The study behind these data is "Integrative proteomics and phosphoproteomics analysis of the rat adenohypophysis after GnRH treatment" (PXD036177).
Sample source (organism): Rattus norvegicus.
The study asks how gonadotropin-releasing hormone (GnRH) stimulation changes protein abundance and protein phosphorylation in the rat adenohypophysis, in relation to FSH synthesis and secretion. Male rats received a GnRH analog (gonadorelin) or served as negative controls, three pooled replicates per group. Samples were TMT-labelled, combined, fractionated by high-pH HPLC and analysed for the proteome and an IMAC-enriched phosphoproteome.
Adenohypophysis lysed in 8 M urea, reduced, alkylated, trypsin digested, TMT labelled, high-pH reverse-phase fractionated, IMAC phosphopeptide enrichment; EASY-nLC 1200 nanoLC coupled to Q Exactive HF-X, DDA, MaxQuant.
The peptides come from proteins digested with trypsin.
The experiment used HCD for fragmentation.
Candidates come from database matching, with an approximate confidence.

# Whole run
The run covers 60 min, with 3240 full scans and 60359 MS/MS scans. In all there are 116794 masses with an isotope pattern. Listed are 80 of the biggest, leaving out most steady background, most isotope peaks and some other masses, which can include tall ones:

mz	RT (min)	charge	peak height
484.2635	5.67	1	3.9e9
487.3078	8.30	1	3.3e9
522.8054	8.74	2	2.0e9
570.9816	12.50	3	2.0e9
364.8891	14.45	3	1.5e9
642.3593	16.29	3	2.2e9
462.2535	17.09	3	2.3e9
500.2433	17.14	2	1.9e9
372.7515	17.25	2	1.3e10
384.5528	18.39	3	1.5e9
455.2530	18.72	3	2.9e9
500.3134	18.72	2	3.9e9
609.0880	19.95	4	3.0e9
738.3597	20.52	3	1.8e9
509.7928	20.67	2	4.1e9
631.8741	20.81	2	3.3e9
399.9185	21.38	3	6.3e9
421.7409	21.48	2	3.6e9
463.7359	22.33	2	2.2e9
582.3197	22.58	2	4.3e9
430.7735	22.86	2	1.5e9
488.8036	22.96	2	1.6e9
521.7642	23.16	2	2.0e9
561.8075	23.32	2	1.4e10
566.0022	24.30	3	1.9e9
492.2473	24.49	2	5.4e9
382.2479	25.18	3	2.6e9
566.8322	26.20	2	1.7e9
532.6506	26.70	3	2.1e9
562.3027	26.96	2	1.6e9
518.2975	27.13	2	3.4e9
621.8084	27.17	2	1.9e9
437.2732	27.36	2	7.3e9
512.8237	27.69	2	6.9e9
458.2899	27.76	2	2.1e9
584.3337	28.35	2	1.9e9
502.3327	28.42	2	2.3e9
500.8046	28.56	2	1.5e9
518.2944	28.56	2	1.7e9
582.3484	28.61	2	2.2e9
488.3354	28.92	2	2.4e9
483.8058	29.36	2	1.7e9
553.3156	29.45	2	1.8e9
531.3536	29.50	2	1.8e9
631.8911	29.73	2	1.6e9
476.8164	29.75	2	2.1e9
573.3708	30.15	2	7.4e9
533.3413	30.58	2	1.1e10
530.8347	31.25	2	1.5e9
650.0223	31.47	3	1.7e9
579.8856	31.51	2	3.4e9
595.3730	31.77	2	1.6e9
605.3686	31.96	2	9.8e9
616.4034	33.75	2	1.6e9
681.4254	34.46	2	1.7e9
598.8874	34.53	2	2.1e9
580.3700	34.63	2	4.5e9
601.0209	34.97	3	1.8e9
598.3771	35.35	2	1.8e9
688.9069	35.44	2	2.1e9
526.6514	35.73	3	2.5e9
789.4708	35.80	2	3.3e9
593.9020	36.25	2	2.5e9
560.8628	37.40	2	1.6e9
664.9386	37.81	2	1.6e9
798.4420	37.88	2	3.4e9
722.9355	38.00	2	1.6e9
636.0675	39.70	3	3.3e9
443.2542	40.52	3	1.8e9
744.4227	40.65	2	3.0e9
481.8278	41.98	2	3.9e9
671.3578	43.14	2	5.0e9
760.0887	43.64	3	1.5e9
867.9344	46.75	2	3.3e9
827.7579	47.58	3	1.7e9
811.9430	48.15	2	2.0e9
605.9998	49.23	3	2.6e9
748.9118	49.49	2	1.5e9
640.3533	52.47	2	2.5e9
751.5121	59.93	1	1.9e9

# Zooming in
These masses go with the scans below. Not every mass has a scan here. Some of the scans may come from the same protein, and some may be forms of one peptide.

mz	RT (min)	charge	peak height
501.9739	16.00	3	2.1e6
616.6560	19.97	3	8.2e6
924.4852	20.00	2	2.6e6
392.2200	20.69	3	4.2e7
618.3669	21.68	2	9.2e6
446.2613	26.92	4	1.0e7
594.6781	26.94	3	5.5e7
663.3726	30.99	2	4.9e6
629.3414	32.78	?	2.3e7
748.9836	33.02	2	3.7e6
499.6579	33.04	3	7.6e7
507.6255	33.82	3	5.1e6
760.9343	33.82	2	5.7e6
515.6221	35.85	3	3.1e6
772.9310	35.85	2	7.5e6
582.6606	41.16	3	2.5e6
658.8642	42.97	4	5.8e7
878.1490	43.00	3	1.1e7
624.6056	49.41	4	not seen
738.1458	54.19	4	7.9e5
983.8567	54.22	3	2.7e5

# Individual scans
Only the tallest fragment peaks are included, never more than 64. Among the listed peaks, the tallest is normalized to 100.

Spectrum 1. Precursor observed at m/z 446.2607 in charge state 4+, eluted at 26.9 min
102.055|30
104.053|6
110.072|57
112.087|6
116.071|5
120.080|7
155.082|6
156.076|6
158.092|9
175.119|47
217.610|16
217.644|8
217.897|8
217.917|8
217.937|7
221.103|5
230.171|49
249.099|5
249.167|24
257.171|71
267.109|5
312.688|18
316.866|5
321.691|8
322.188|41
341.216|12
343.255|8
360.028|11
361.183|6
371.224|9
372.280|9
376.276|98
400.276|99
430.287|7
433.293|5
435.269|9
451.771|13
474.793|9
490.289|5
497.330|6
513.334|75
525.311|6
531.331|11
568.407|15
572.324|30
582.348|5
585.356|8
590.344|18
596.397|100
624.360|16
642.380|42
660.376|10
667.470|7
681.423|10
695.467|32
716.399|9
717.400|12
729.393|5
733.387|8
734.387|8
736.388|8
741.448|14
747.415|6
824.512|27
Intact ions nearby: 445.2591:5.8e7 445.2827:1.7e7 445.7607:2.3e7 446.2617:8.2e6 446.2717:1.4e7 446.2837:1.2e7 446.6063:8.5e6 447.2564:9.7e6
Fragment ions: 102.055 is Imm-E, 110.072 is Imm-H, 230.171 is intact tag, 257.171 is y2++, 316.866 is y7+++, 341.216 is y4++, 343.255 is b1, 376.276 is y1, 430.287 is b2, 474.793 is y7++, 513.334 is y2, 531.331 is b3, 660.376 is b4, 681.423 is y4, 729.393 is b5-H2O, 747.415 is b5
Possible identities:
1. (+229.16)-ISTESSPGLPAHK(+229.16) | near certain, 99%
Protein: Synaptotagmin-like protein 4 (Sytl4, Q8VHQ7)
Likely co-fragmented peptide: (+229.16)-GIPVVEHK(+229.16) [z=3] - 400.276 is b2, 497.330 is b3, 596.397 is b4, 642.380 is y3, 695.467 is b5, 741.448 is y4, 824.512 is b6

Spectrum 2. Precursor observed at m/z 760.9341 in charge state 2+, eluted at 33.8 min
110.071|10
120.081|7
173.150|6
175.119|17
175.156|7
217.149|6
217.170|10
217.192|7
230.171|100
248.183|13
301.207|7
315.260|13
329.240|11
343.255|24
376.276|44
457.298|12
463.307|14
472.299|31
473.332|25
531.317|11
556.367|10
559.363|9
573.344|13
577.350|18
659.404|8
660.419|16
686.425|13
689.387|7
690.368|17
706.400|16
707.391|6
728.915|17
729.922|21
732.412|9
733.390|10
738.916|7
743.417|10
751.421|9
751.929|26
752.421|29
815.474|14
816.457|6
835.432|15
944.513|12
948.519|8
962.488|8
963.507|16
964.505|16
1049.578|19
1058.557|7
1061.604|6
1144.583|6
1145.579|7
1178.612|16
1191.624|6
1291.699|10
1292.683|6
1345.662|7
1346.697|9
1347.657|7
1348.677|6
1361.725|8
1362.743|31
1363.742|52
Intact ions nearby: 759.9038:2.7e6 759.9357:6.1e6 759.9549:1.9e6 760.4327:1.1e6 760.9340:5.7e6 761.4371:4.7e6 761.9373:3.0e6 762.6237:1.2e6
Fragment ions: 230.171 is intact tag, 315.260 is a1, 343.255 is b1, 376.276 is y1, 463.307 is y2, 472.299 is b2, 573.344 is b3, 577.350 is y3, 686.425 is b4, 706.400 is y4, 751.929 is parent-H2O++, 752.421 is parent-NH3++, 815.474 is b5, 835.432 is y5, 944.513 is b6, 948.519 is y6, 1049.578 is y7, 1058.557 is b7, 1145.579 is b8, 1178.612 is y8
Possible identities:
1. (+229.16)-LETLEENSK(+229.16) | near certain, 99%
Protein: Poly [ADP-ribose] polymerase (Parp10, A0A8I6AH37)

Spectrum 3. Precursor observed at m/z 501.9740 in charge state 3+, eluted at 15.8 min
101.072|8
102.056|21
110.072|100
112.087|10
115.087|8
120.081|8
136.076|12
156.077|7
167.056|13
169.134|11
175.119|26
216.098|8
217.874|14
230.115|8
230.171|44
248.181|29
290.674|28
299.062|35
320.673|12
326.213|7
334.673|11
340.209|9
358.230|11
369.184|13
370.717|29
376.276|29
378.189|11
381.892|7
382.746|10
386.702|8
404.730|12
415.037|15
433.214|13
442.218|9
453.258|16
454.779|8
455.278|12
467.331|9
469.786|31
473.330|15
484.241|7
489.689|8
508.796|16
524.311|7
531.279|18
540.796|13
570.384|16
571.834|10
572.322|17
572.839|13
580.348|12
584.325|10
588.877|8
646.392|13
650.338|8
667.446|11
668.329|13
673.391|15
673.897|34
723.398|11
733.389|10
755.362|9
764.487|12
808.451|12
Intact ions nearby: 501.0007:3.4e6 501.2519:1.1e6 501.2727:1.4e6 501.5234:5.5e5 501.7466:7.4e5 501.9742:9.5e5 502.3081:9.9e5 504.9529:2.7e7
Fragment ions: 102.056 is Imm-E, 112.087 is Imm-R-NH3, 230.171 is intact tag, 358.230 is b2, 370.717 is b5++, 376.276 is y1, 382.746 is y5++, 455.278 is b3, 473.330 is y2, 570.384 is y3, 584.325 is b4, 723.398 is b5-NH3, 764.487 is y5
Possible identities:
1. (+229.16)-GAPERPPPPK(+229.16) | near certain, 99%
Protein: SH3 domain containing 19 (Sh3d19, A0A8I6A086)

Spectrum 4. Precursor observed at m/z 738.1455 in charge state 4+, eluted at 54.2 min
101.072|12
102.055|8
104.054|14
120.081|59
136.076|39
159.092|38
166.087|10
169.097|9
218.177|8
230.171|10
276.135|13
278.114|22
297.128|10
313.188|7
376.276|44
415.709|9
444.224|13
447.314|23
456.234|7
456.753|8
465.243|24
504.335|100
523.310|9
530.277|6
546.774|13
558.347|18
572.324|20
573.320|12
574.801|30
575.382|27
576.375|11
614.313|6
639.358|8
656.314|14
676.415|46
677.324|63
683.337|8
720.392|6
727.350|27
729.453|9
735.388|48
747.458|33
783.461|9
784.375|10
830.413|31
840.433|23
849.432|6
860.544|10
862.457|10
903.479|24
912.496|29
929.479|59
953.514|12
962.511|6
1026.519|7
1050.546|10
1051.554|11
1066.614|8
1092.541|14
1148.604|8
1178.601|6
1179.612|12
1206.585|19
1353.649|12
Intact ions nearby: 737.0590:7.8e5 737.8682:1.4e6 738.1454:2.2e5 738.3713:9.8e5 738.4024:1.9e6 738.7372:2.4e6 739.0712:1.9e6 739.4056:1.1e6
Fragment ions: 101.072 is Imm-Q, 102.055 is Imm-E, 104.054 is Imm-M, 159.092 is Imm-W, 230.171 is intact tag, 376.276 is y1, 523.310 is y2, 558.347 is b3, 683.337 is y3, 720.392 is y4-CH4SO, 783.461 is b5, 784.375 is y4, 849.432 is y5-CH4SO, 912.496 is b6, 962.511 is y6-CH4SO, 1026.519 is y6
Possible identities:
1. (+229.16)-IQSPQEWEAIQALTVLETC(+57.02)M(+15.99)K(+229.16) | very likely, 90%
Protein: Golgi associated, gamma adaptin ear containing, ARF binding protein 1 (Gga1, A0A8I6GLY6)

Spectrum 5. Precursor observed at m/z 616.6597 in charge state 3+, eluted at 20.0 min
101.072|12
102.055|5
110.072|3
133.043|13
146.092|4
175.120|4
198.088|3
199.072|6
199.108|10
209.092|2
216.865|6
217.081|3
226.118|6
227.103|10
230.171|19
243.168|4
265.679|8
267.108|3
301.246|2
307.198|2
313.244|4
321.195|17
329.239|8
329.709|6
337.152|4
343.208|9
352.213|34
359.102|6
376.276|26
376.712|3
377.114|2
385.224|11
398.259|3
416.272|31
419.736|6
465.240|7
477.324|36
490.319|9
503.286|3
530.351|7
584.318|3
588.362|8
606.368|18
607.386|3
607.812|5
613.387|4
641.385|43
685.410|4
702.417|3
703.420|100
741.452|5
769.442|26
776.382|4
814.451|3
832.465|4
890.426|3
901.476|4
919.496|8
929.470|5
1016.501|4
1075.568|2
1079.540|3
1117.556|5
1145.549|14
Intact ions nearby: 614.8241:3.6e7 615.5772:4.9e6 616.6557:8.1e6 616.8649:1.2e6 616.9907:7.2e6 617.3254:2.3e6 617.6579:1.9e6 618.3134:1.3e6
Fragment ions: 101.072 is Imm-Q, 102.055 is Imm-E, 133.043 is Imm-C(cam), 199.072 is internal SE-H2O, 199.108 is internal EP-CO, 209.092 is internal EP-H2O, 217.081 is internal SE, 226.118 is internal PQ, 227.103 is internal EP, 230.171 is intact tag, 301.246 is a1, 329.239 is b1, 343.208 is y4-H2O++, 352.213 is y4++, 359.102 is internal C(+57.02)SE-H2O, 376.276 is y1, 377.114 is internal C(+57.02)SE, 398.259 is b2-H2O, 416.272 is b2, 477.324 is y2, 588.362 is y3-H2O, 606.368 is y3, 613.387 is a4, 641.385 is b4, 685.410 is y4-H2O, 703.420 is y4, 741.452 is a5, 769.442 is b5, 814.451 is y5-H2O, 832.465 is y5, 901.476 is y6-H2O, 919.496 is y6, 929.470 is b6, 1016.501 is b7, 1117.556 is a8, 1145.549 is b8
Possible identities:
1. (+229.16)-VSPQQC(+57.02)SEPETK(+229.16) | near certain, 99%
Protein: Rab-like protein 6 (Rabl6, A6JT87)

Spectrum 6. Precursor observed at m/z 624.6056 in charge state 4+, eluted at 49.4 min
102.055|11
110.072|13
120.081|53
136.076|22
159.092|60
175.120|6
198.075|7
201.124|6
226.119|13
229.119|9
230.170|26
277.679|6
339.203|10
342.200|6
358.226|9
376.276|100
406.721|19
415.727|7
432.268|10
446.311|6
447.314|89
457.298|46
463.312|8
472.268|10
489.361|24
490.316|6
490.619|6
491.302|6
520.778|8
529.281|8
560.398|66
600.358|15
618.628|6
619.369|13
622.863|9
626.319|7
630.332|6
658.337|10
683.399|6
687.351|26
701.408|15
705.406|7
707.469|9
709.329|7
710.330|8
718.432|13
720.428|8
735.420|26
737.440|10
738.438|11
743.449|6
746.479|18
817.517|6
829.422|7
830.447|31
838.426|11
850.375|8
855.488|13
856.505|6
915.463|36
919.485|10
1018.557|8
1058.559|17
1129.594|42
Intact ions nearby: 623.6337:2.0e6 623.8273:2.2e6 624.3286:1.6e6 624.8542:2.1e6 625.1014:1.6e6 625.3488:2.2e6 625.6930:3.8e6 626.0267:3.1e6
Fragment ions: 110.072 is Imm-H, 120.081 is Imm-F, 230.170 is intact tag, 358.226 is b2, 376.276 is y1, 457.298 is b3, 489.361 is y2, 560.398 is y3, 701.408 is y10++, 707.469 is y4, 720.428 is b6-H2O, 738.438 is b6, 829.422 is b14-H2O++, 838.426 is b14++
Possible identities:
1. (+229.16)-GAVPPSIQDLTDHDLFAIK(+229.16) | near certain, 99%
Protein: Splicing factor, arginine/serine-rich 19 (Scaf1, Q63624)

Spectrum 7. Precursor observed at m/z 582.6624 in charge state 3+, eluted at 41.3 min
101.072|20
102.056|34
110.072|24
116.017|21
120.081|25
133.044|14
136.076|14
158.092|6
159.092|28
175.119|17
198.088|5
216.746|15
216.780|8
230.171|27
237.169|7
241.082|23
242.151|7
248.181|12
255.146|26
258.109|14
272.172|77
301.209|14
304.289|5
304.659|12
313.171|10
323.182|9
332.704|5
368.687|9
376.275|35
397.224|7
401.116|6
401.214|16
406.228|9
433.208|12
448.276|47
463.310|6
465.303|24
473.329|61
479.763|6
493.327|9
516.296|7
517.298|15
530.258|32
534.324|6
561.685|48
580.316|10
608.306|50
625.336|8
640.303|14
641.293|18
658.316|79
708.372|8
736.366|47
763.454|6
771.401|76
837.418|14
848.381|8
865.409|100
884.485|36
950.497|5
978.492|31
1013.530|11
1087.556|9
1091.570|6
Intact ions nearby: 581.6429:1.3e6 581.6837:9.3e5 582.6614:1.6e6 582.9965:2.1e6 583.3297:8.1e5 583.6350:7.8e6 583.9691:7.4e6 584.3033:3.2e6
Fragment ions: 102.056 is Imm-E, 110.072 is Imm-H, 120.081 is Imm-F, 159.092 is Imm-W, 230.171 is intact tag, 237.169 is y2++, 332.704 is b4-H2O++, 376.275 is y1, 397.224 is b5-H2O++, 406.228 is b5++, 473.329 is y2, 479.763 is b6++, 1087.556 is b7
Possible identities:
1. (+229.16)-IHTTEFEWPK(+229.16) | very likely, 95%
Protein: Ribosome quality control complex subunit NEMF (Nemf, A0A8I6A9M7)
Likely co-fragmented peptide: (+229.16)-AFC(+57.02)QELLQEEPR [z=3] - 175.119 is y1, 272.172 is y2, 401.214 is y3, 448.276 is b2, 530.258 is y4, 608.306 is b3, 658.316 is y5, 736.366 is b4, 771.401 is y6, 865.409 is b5, 884.485 is y7, 978.492 is b6, 1013.530 is y8, 1091.570 is b7

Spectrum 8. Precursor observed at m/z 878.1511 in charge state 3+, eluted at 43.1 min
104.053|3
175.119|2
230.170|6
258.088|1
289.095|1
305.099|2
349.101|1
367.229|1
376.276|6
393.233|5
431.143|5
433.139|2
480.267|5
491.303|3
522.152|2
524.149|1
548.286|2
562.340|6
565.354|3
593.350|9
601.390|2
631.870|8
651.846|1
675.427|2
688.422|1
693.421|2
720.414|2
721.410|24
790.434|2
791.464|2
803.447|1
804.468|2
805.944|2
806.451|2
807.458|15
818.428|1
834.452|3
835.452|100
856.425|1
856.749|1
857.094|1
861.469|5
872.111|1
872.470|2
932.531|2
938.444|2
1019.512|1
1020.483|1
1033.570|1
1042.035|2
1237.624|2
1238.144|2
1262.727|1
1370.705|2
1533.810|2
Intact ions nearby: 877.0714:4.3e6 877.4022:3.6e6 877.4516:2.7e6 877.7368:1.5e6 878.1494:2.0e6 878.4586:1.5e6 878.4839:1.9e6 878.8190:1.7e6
Fragment ions: 175.119 is y1, 230.170 is intact tag, 548.286 is y4-H2O, 631.870 is y8++, 872.470 is parent-NH3+++, 932.531 is b6, 1262.727 is y8, 1370.705 is b9
Possible identities:
1. (+229.16)-LVQAQYWHDPIK(+229.16)EEVYR | toss-up, 60%
Protein: Palmitoyl-protein thioesterase 1 (Ppt1, P45479), if the peptide is right

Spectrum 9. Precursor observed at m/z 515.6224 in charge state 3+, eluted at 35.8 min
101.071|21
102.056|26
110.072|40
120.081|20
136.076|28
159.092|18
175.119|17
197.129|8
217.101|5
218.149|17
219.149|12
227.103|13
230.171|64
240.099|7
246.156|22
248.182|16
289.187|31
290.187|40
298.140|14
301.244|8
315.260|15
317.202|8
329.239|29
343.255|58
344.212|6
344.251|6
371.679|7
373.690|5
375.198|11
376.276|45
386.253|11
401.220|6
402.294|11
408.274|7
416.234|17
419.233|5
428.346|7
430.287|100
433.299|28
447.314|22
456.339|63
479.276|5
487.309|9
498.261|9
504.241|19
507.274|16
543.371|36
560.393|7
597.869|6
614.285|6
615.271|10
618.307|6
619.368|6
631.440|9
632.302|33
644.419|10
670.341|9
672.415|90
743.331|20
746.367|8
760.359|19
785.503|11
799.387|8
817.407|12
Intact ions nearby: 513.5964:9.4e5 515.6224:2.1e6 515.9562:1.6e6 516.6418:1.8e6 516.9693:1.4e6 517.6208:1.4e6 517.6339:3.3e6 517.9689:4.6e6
Fragment ions: 101.071 is Imm-Q, 102.056 is Imm-E, 175.119 is y1, 230.171 is intact tag, 246.156 is y2, 317.202 is b1, 371.679 is y6-H2O++, 375.198 is y3, 402.294 is a2, 430.287 is b2, 504.241 is y4, 543.371 is b3, 614.285 is y5-H2O, 615.271 is y5-NH3, 632.302 is y5, 644.419 is a4, 672.415 is b4, 743.331 is y6-NH3, 760.359 is y6, 785.503 is b5
Possible identities:
1. (+229.16)-SLLEIQQEEAR | near certain, 99%
Protein: GRB10 interacting GYF protein 2 (Gigyf2, A0A096MKC0)

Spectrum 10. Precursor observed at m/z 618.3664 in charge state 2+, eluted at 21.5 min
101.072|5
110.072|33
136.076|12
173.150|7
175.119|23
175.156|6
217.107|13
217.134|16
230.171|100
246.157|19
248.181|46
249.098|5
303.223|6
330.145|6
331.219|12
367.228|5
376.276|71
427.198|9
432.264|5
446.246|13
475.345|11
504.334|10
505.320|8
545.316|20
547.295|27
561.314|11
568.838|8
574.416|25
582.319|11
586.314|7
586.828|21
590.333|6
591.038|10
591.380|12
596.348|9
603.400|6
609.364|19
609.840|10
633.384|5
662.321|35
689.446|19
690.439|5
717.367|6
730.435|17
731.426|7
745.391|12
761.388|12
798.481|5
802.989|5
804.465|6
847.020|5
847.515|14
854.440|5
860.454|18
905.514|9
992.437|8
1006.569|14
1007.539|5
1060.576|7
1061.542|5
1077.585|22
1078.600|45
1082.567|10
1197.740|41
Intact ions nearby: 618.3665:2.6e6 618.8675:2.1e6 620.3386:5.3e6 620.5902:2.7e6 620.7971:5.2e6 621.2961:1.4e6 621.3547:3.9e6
Fragment ions: 230.171 is intact tag, 303.223 is a1, 331.219 is b1, 376.276 is y1, 432.264 is b2, 475.345 is y2, 547.295 is b3, 574.416 is y3, 609.364 is parent-H2O++, 662.321 is b4, 689.446 is y4, 761.388 is b5, 804.465 is y5, 860.454 is b6, 905.514 is y6
Possible identities:
1. (+229.16)-TTDDVVK(+229.16) | near certain, 99%
Protein: Rab-like protein 6 (Rabl6, A6JT87)

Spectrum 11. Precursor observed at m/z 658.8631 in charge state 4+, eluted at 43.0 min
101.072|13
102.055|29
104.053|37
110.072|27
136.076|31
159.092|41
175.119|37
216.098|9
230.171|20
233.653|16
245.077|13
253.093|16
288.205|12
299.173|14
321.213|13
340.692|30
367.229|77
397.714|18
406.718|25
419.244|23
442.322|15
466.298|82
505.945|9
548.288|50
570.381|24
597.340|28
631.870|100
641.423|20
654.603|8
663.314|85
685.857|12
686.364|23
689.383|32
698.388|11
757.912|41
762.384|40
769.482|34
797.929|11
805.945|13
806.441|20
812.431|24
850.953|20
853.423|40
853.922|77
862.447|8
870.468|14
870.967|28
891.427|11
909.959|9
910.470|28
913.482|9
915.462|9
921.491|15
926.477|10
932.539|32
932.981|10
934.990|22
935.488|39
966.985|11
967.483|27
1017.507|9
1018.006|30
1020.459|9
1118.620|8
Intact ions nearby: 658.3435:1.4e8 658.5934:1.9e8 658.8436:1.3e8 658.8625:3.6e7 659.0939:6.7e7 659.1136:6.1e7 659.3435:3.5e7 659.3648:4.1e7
Fragment ions: 101.072 is Imm-Q, 102.055 is Imm-E, 110.072 is Imm-H, 136.076 is Imm-Y, 159.092 is Imm-W, 175.119 is y1, 230.171 is intact tag, 299.173 is internal VQA, 442.322 is b2, 548.288 is y4-H2O, 570.381 is b3, 631.870 is y8++, 641.423 is b4, 654.603 is parent-NH3++++, 685.857 is b9++, 689.383 is y9++, 757.912 is y10++, 769.482 is b5, 850.953 is y11++, 932.539 is b6, 1118.620 is b7
Possible identities:
1. (+229.16)-LVQAQYWHDPIK(+229.16)EEVYR | near certain, 99%
Protein: Palmitoyl-protein thioesterase 1 (Ppt1, P45479)

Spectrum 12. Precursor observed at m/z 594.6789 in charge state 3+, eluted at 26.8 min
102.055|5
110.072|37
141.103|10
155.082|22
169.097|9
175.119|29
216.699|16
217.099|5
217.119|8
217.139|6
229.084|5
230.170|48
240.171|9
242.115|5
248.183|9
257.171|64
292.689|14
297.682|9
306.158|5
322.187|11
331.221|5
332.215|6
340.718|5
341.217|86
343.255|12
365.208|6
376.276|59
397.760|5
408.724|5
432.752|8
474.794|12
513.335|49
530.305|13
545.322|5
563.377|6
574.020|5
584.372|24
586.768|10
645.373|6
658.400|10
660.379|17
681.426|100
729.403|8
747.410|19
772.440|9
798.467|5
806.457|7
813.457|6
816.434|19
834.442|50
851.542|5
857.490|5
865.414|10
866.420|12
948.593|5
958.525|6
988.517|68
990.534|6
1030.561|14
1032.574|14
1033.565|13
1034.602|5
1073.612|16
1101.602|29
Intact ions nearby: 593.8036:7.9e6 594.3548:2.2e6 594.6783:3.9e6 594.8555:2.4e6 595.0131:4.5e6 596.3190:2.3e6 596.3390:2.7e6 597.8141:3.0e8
Same neutral mass as scan 1, in a different charge state and at about the same time. The peaks in common include scan 1's b4, b5, y1, y2, y2++, y4, y4++ and y7++.
Fragment ions: 102.055 is Imm-E, 110.072 is Imm-H, 141.103 is internal PA-CO, 155.082 is internal PG, 169.097 is internal PA, 230.170 is intact tag, 242.115 is internal SPG, 257.171 is y2++, 292.689 is y3++, 306.158 is internal PAH, 341.217 is y4++, 343.255 is b1, 376.276 is y1, 397.760 is y5++, 474.794 is y7++, 513.335 is y2, 584.372 is y3, 660.379 is b4, 681.426 is y4, 729.403 is b5-H2O, 747.410 is b5, 816.434 is b6-H2O, 834.442 is b6, 948.593 is y7, 988.517 is b8, 1073.612 is a9, 1101.602 is b9
Possible identities:
1. (+229.16)-ISTESSPGLPAHK(+229.16) | near certain, 99%
Protein: Synaptotagmin-like protein 4 (Sytl4, Q8VHQ7)

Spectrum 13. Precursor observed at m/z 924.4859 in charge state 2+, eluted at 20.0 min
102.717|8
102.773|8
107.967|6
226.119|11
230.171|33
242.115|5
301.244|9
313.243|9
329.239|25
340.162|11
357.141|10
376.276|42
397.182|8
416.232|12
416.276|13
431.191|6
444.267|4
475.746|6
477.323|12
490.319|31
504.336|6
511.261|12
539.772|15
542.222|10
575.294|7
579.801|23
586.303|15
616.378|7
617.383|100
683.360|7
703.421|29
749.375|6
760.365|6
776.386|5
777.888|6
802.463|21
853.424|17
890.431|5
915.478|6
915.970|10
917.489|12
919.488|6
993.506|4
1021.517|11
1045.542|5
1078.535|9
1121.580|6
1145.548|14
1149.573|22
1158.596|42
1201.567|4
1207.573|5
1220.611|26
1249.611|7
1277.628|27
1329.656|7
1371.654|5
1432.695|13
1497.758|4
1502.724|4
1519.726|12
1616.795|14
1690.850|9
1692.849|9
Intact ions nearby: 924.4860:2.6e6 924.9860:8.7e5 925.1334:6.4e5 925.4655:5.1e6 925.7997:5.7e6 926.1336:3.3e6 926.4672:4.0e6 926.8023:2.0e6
Same neutral mass as scan 5, at another charge and at about the same time. Recurring here: scan 5's b1, b2, b8, y1, y2, y4 and y6.
Fragment ions: 230.171 is intact tag, 301.244 is a1, 329.239 is b1, 376.276 is y1, 416.276 is b2, 477.323 is y2, 703.421 is y4, 760.365 is y11++, 915.478 is parent-H2O++, 915.970 is parent-NH3++, 919.488 is y6, 1145.548 is b8, 1207.573 is y8, 1371.654 is b10, 1432.695 is y10, 1519.726 is y11
Possible identities:
1. (+229.16)-VSPQQC(+57.02)SEPETK(+229.16) | near certain, 99%
Protein: Rab-like protein 6 (Rabl6, A6JT87)

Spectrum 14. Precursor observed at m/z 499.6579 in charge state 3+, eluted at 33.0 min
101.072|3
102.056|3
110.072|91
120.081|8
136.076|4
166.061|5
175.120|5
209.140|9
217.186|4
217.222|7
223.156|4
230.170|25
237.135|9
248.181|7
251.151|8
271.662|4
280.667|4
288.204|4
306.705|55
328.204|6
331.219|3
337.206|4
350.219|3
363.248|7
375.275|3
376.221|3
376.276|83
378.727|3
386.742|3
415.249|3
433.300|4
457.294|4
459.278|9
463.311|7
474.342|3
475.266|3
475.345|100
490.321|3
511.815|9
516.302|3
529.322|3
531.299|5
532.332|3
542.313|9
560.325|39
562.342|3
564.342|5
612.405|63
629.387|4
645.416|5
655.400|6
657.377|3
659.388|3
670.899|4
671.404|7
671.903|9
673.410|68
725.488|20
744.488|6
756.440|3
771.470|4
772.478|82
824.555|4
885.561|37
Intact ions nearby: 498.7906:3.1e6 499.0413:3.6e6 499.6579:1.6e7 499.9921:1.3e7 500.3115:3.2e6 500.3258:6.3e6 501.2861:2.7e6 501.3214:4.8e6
Fragment ions: 101.072 is Imm-Q, 110.072 is Imm-H, 209.140 is internal HV-CO, 223.156 is internal IH-CO, 230.170 is intact tag, 237.135 is internal HV, 251.151 is internal IH, 306.705 is y3++, 331.219 is b1, 350.219 is internal VIH, 363.248 is y4++, 376.276 is y1, 459.278 is b2, 475.345 is y2, 511.815 is b7++, 532.332 is a3, 542.313 is b3-H2O, 560.325 is b3, 612.405 is y3, 645.416 is a4, 655.400 is b4-H2O, 673.410 is b4, 725.488 is y4, 744.488 is a5, 772.478 is b5, 824.555 is y5, 885.561 is b6
Possible identities:
1. (+229.16)-TQTLVIHVK(+229.16) | near certain, 99%
Protein: Synaptotagmin-like protein 4 (Sytl4, Q8VHQ7)

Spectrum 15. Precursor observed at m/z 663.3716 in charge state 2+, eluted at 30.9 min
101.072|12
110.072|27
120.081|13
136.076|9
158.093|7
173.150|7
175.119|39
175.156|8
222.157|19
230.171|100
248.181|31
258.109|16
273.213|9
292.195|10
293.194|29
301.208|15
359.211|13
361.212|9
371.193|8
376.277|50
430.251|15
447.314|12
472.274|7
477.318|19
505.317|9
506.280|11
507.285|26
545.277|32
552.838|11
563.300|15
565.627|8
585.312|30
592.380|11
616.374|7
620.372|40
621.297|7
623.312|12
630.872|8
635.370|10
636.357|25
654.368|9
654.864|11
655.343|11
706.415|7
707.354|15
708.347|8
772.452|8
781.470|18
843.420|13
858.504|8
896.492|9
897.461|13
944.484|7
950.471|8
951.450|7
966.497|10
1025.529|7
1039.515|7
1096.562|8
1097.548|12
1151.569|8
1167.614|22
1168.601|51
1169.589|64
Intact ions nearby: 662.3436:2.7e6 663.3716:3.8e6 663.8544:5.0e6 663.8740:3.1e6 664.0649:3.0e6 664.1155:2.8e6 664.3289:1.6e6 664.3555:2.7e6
Fragment ions: 136.076 is Imm-Y, 230.171 is intact tag, 273.213 is a1, 301.208 is b1, 376.277 is y1, 430.251 is b2, 505.317 is y2, 545.277 is b3, 654.368 is parent-H2O++, 654.864 is parent-NH3++, 708.347 is b4, 781.470 is y4, 896.492 is y5, 950.471 is b6, 1025.529 is y6
Possible identities:
1. (+229.16)-AEDYLEK(+229.16) | near certain, 99%
Protein: Ribosome quality control complex subunit NEMF (Nemf, A0A8I6A9M7)

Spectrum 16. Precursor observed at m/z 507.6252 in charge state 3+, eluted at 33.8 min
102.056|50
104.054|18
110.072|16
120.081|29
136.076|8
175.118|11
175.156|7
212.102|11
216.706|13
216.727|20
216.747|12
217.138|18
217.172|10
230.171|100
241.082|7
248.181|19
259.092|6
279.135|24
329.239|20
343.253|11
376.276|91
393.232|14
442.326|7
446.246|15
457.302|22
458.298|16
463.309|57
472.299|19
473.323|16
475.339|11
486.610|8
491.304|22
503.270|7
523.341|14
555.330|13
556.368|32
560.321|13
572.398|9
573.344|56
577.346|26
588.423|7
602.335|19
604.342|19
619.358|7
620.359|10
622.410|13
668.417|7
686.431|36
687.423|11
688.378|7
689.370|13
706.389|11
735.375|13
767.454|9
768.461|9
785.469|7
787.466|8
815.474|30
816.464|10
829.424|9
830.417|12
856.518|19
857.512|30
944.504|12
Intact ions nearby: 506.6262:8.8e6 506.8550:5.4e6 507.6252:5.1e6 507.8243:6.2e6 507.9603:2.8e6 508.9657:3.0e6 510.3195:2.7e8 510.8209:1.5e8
Same neutral mass as scan 2, in a different charge state and at about the same time. The peaks in common include scan 2's b3, b4, b5, b6, y1, y2, y3 and y4.
Fragment ions: 102.056 is Imm-E, 230.171 is intact tag, 343.253 is b1, 376.276 is y1, 463.309 is y2, 472.299 is b2, 555.330 is b3-H2O, 560.321 is y3-NH3, 573.344 is b3, 577.346 is y3, 668.417 is b4-H2O, 686.431 is b4, 688.378 is y4-H2O, 689.370 is y4-NH3, 706.389 is y4, 815.474 is b5, 944.504 is b6
Possible identities:
1. (+229.16)-LETLEENSK(+229.16) | near certain, 99%
Protein: Poly [ADP-ribose] polymerase (Parp10, A0A8I6AH37)

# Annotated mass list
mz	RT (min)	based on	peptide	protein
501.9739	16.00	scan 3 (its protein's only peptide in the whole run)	(+229.16)-GAPERPPPPK(+229.16)	Sh3d19 (rests on one peptide)
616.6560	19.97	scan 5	(+229.16)-VSPQQC(+57.02)SEPETK(+229.16)	Rabl6
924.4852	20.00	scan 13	(+229.16)-VSPQQC(+57.02)SEPETK(+229.16)	Rabl6
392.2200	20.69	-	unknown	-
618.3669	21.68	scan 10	(+229.16)-TTDDVVK(+229.16)	Rabl6
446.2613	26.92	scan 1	(+229.16)-ISTESSPGLPAHK(+229.16)	Sytl4
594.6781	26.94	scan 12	(+229.16)-ISTESSPGLPAHK(+229.16)	Sytl4
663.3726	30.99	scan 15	(+229.16)-AEDYLEK(+229.16)	Nemf
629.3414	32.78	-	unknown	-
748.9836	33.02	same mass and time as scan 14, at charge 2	(+229.16)-TQTLVIHVK(+229.16)	Sytl4
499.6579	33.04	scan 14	(+229.16)-TQTLVIHVK(+229.16)	Sytl4
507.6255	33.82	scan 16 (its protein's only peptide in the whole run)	(+229.16)-LETLEENSK(+229.16)	Parp10 (rests on one peptide)
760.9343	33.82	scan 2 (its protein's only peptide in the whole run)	(+229.16)-LETLEENSK(+229.16)	Parp10 (rests on one peptide)
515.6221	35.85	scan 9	(+229.16)-SLLEIQQEEAR	Gigyf2
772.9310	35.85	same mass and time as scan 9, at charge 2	(+229.16)-SLLEIQQEEAR	Gigyf2
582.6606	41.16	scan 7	(+229.16)-IHTTEFEWPK(+229.16)	Nemf
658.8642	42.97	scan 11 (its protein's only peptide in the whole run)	(+229.16)-LVQAQYWHDPIK(+229.16)EEVYR	Ppt1 (rests on one peptide)
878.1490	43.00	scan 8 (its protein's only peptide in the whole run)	(+229.16)-LVQAQYWHDPIK(+229.16)EEVYR (uncertain)	Ppt1, if the peptide is right (rests on one peptide)
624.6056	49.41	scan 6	(+229.16)-GAVPPSIQDLTDHDLFAIK(+229.16)	Scaf1
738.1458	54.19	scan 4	(+229.16)-IQSPQEWEAIQALTVLETC(+57.02)M(+15.99)K(+229.16)	Gga1
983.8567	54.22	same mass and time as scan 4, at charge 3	(+229.16)-IQSPQEWEAIQALTVLETC(+57.02)M(+15.99)K(+229.16)	Gga1

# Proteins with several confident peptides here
- Scans 1, 12 and 14: 2 peptides of Synaptotagmin-like protein 4 (Sytl4, Q8VHQ7). These scans cover residues 371-379 and 485-497 of its 672 residues.
- Scans 5, 10 and 13: 2 peptides of Rab-like protein 6 (Rabl6, A6JT87). These scans cover residues 89-95 and 488-499 of its 731 residues.
- Scans 7 and 15: 2 peptides of Ribosome quality control complex subunit NEMF (Nemf, A0A8I6A9M7). These scans cover residues 59-68 and 233-239 of its 1066 residues.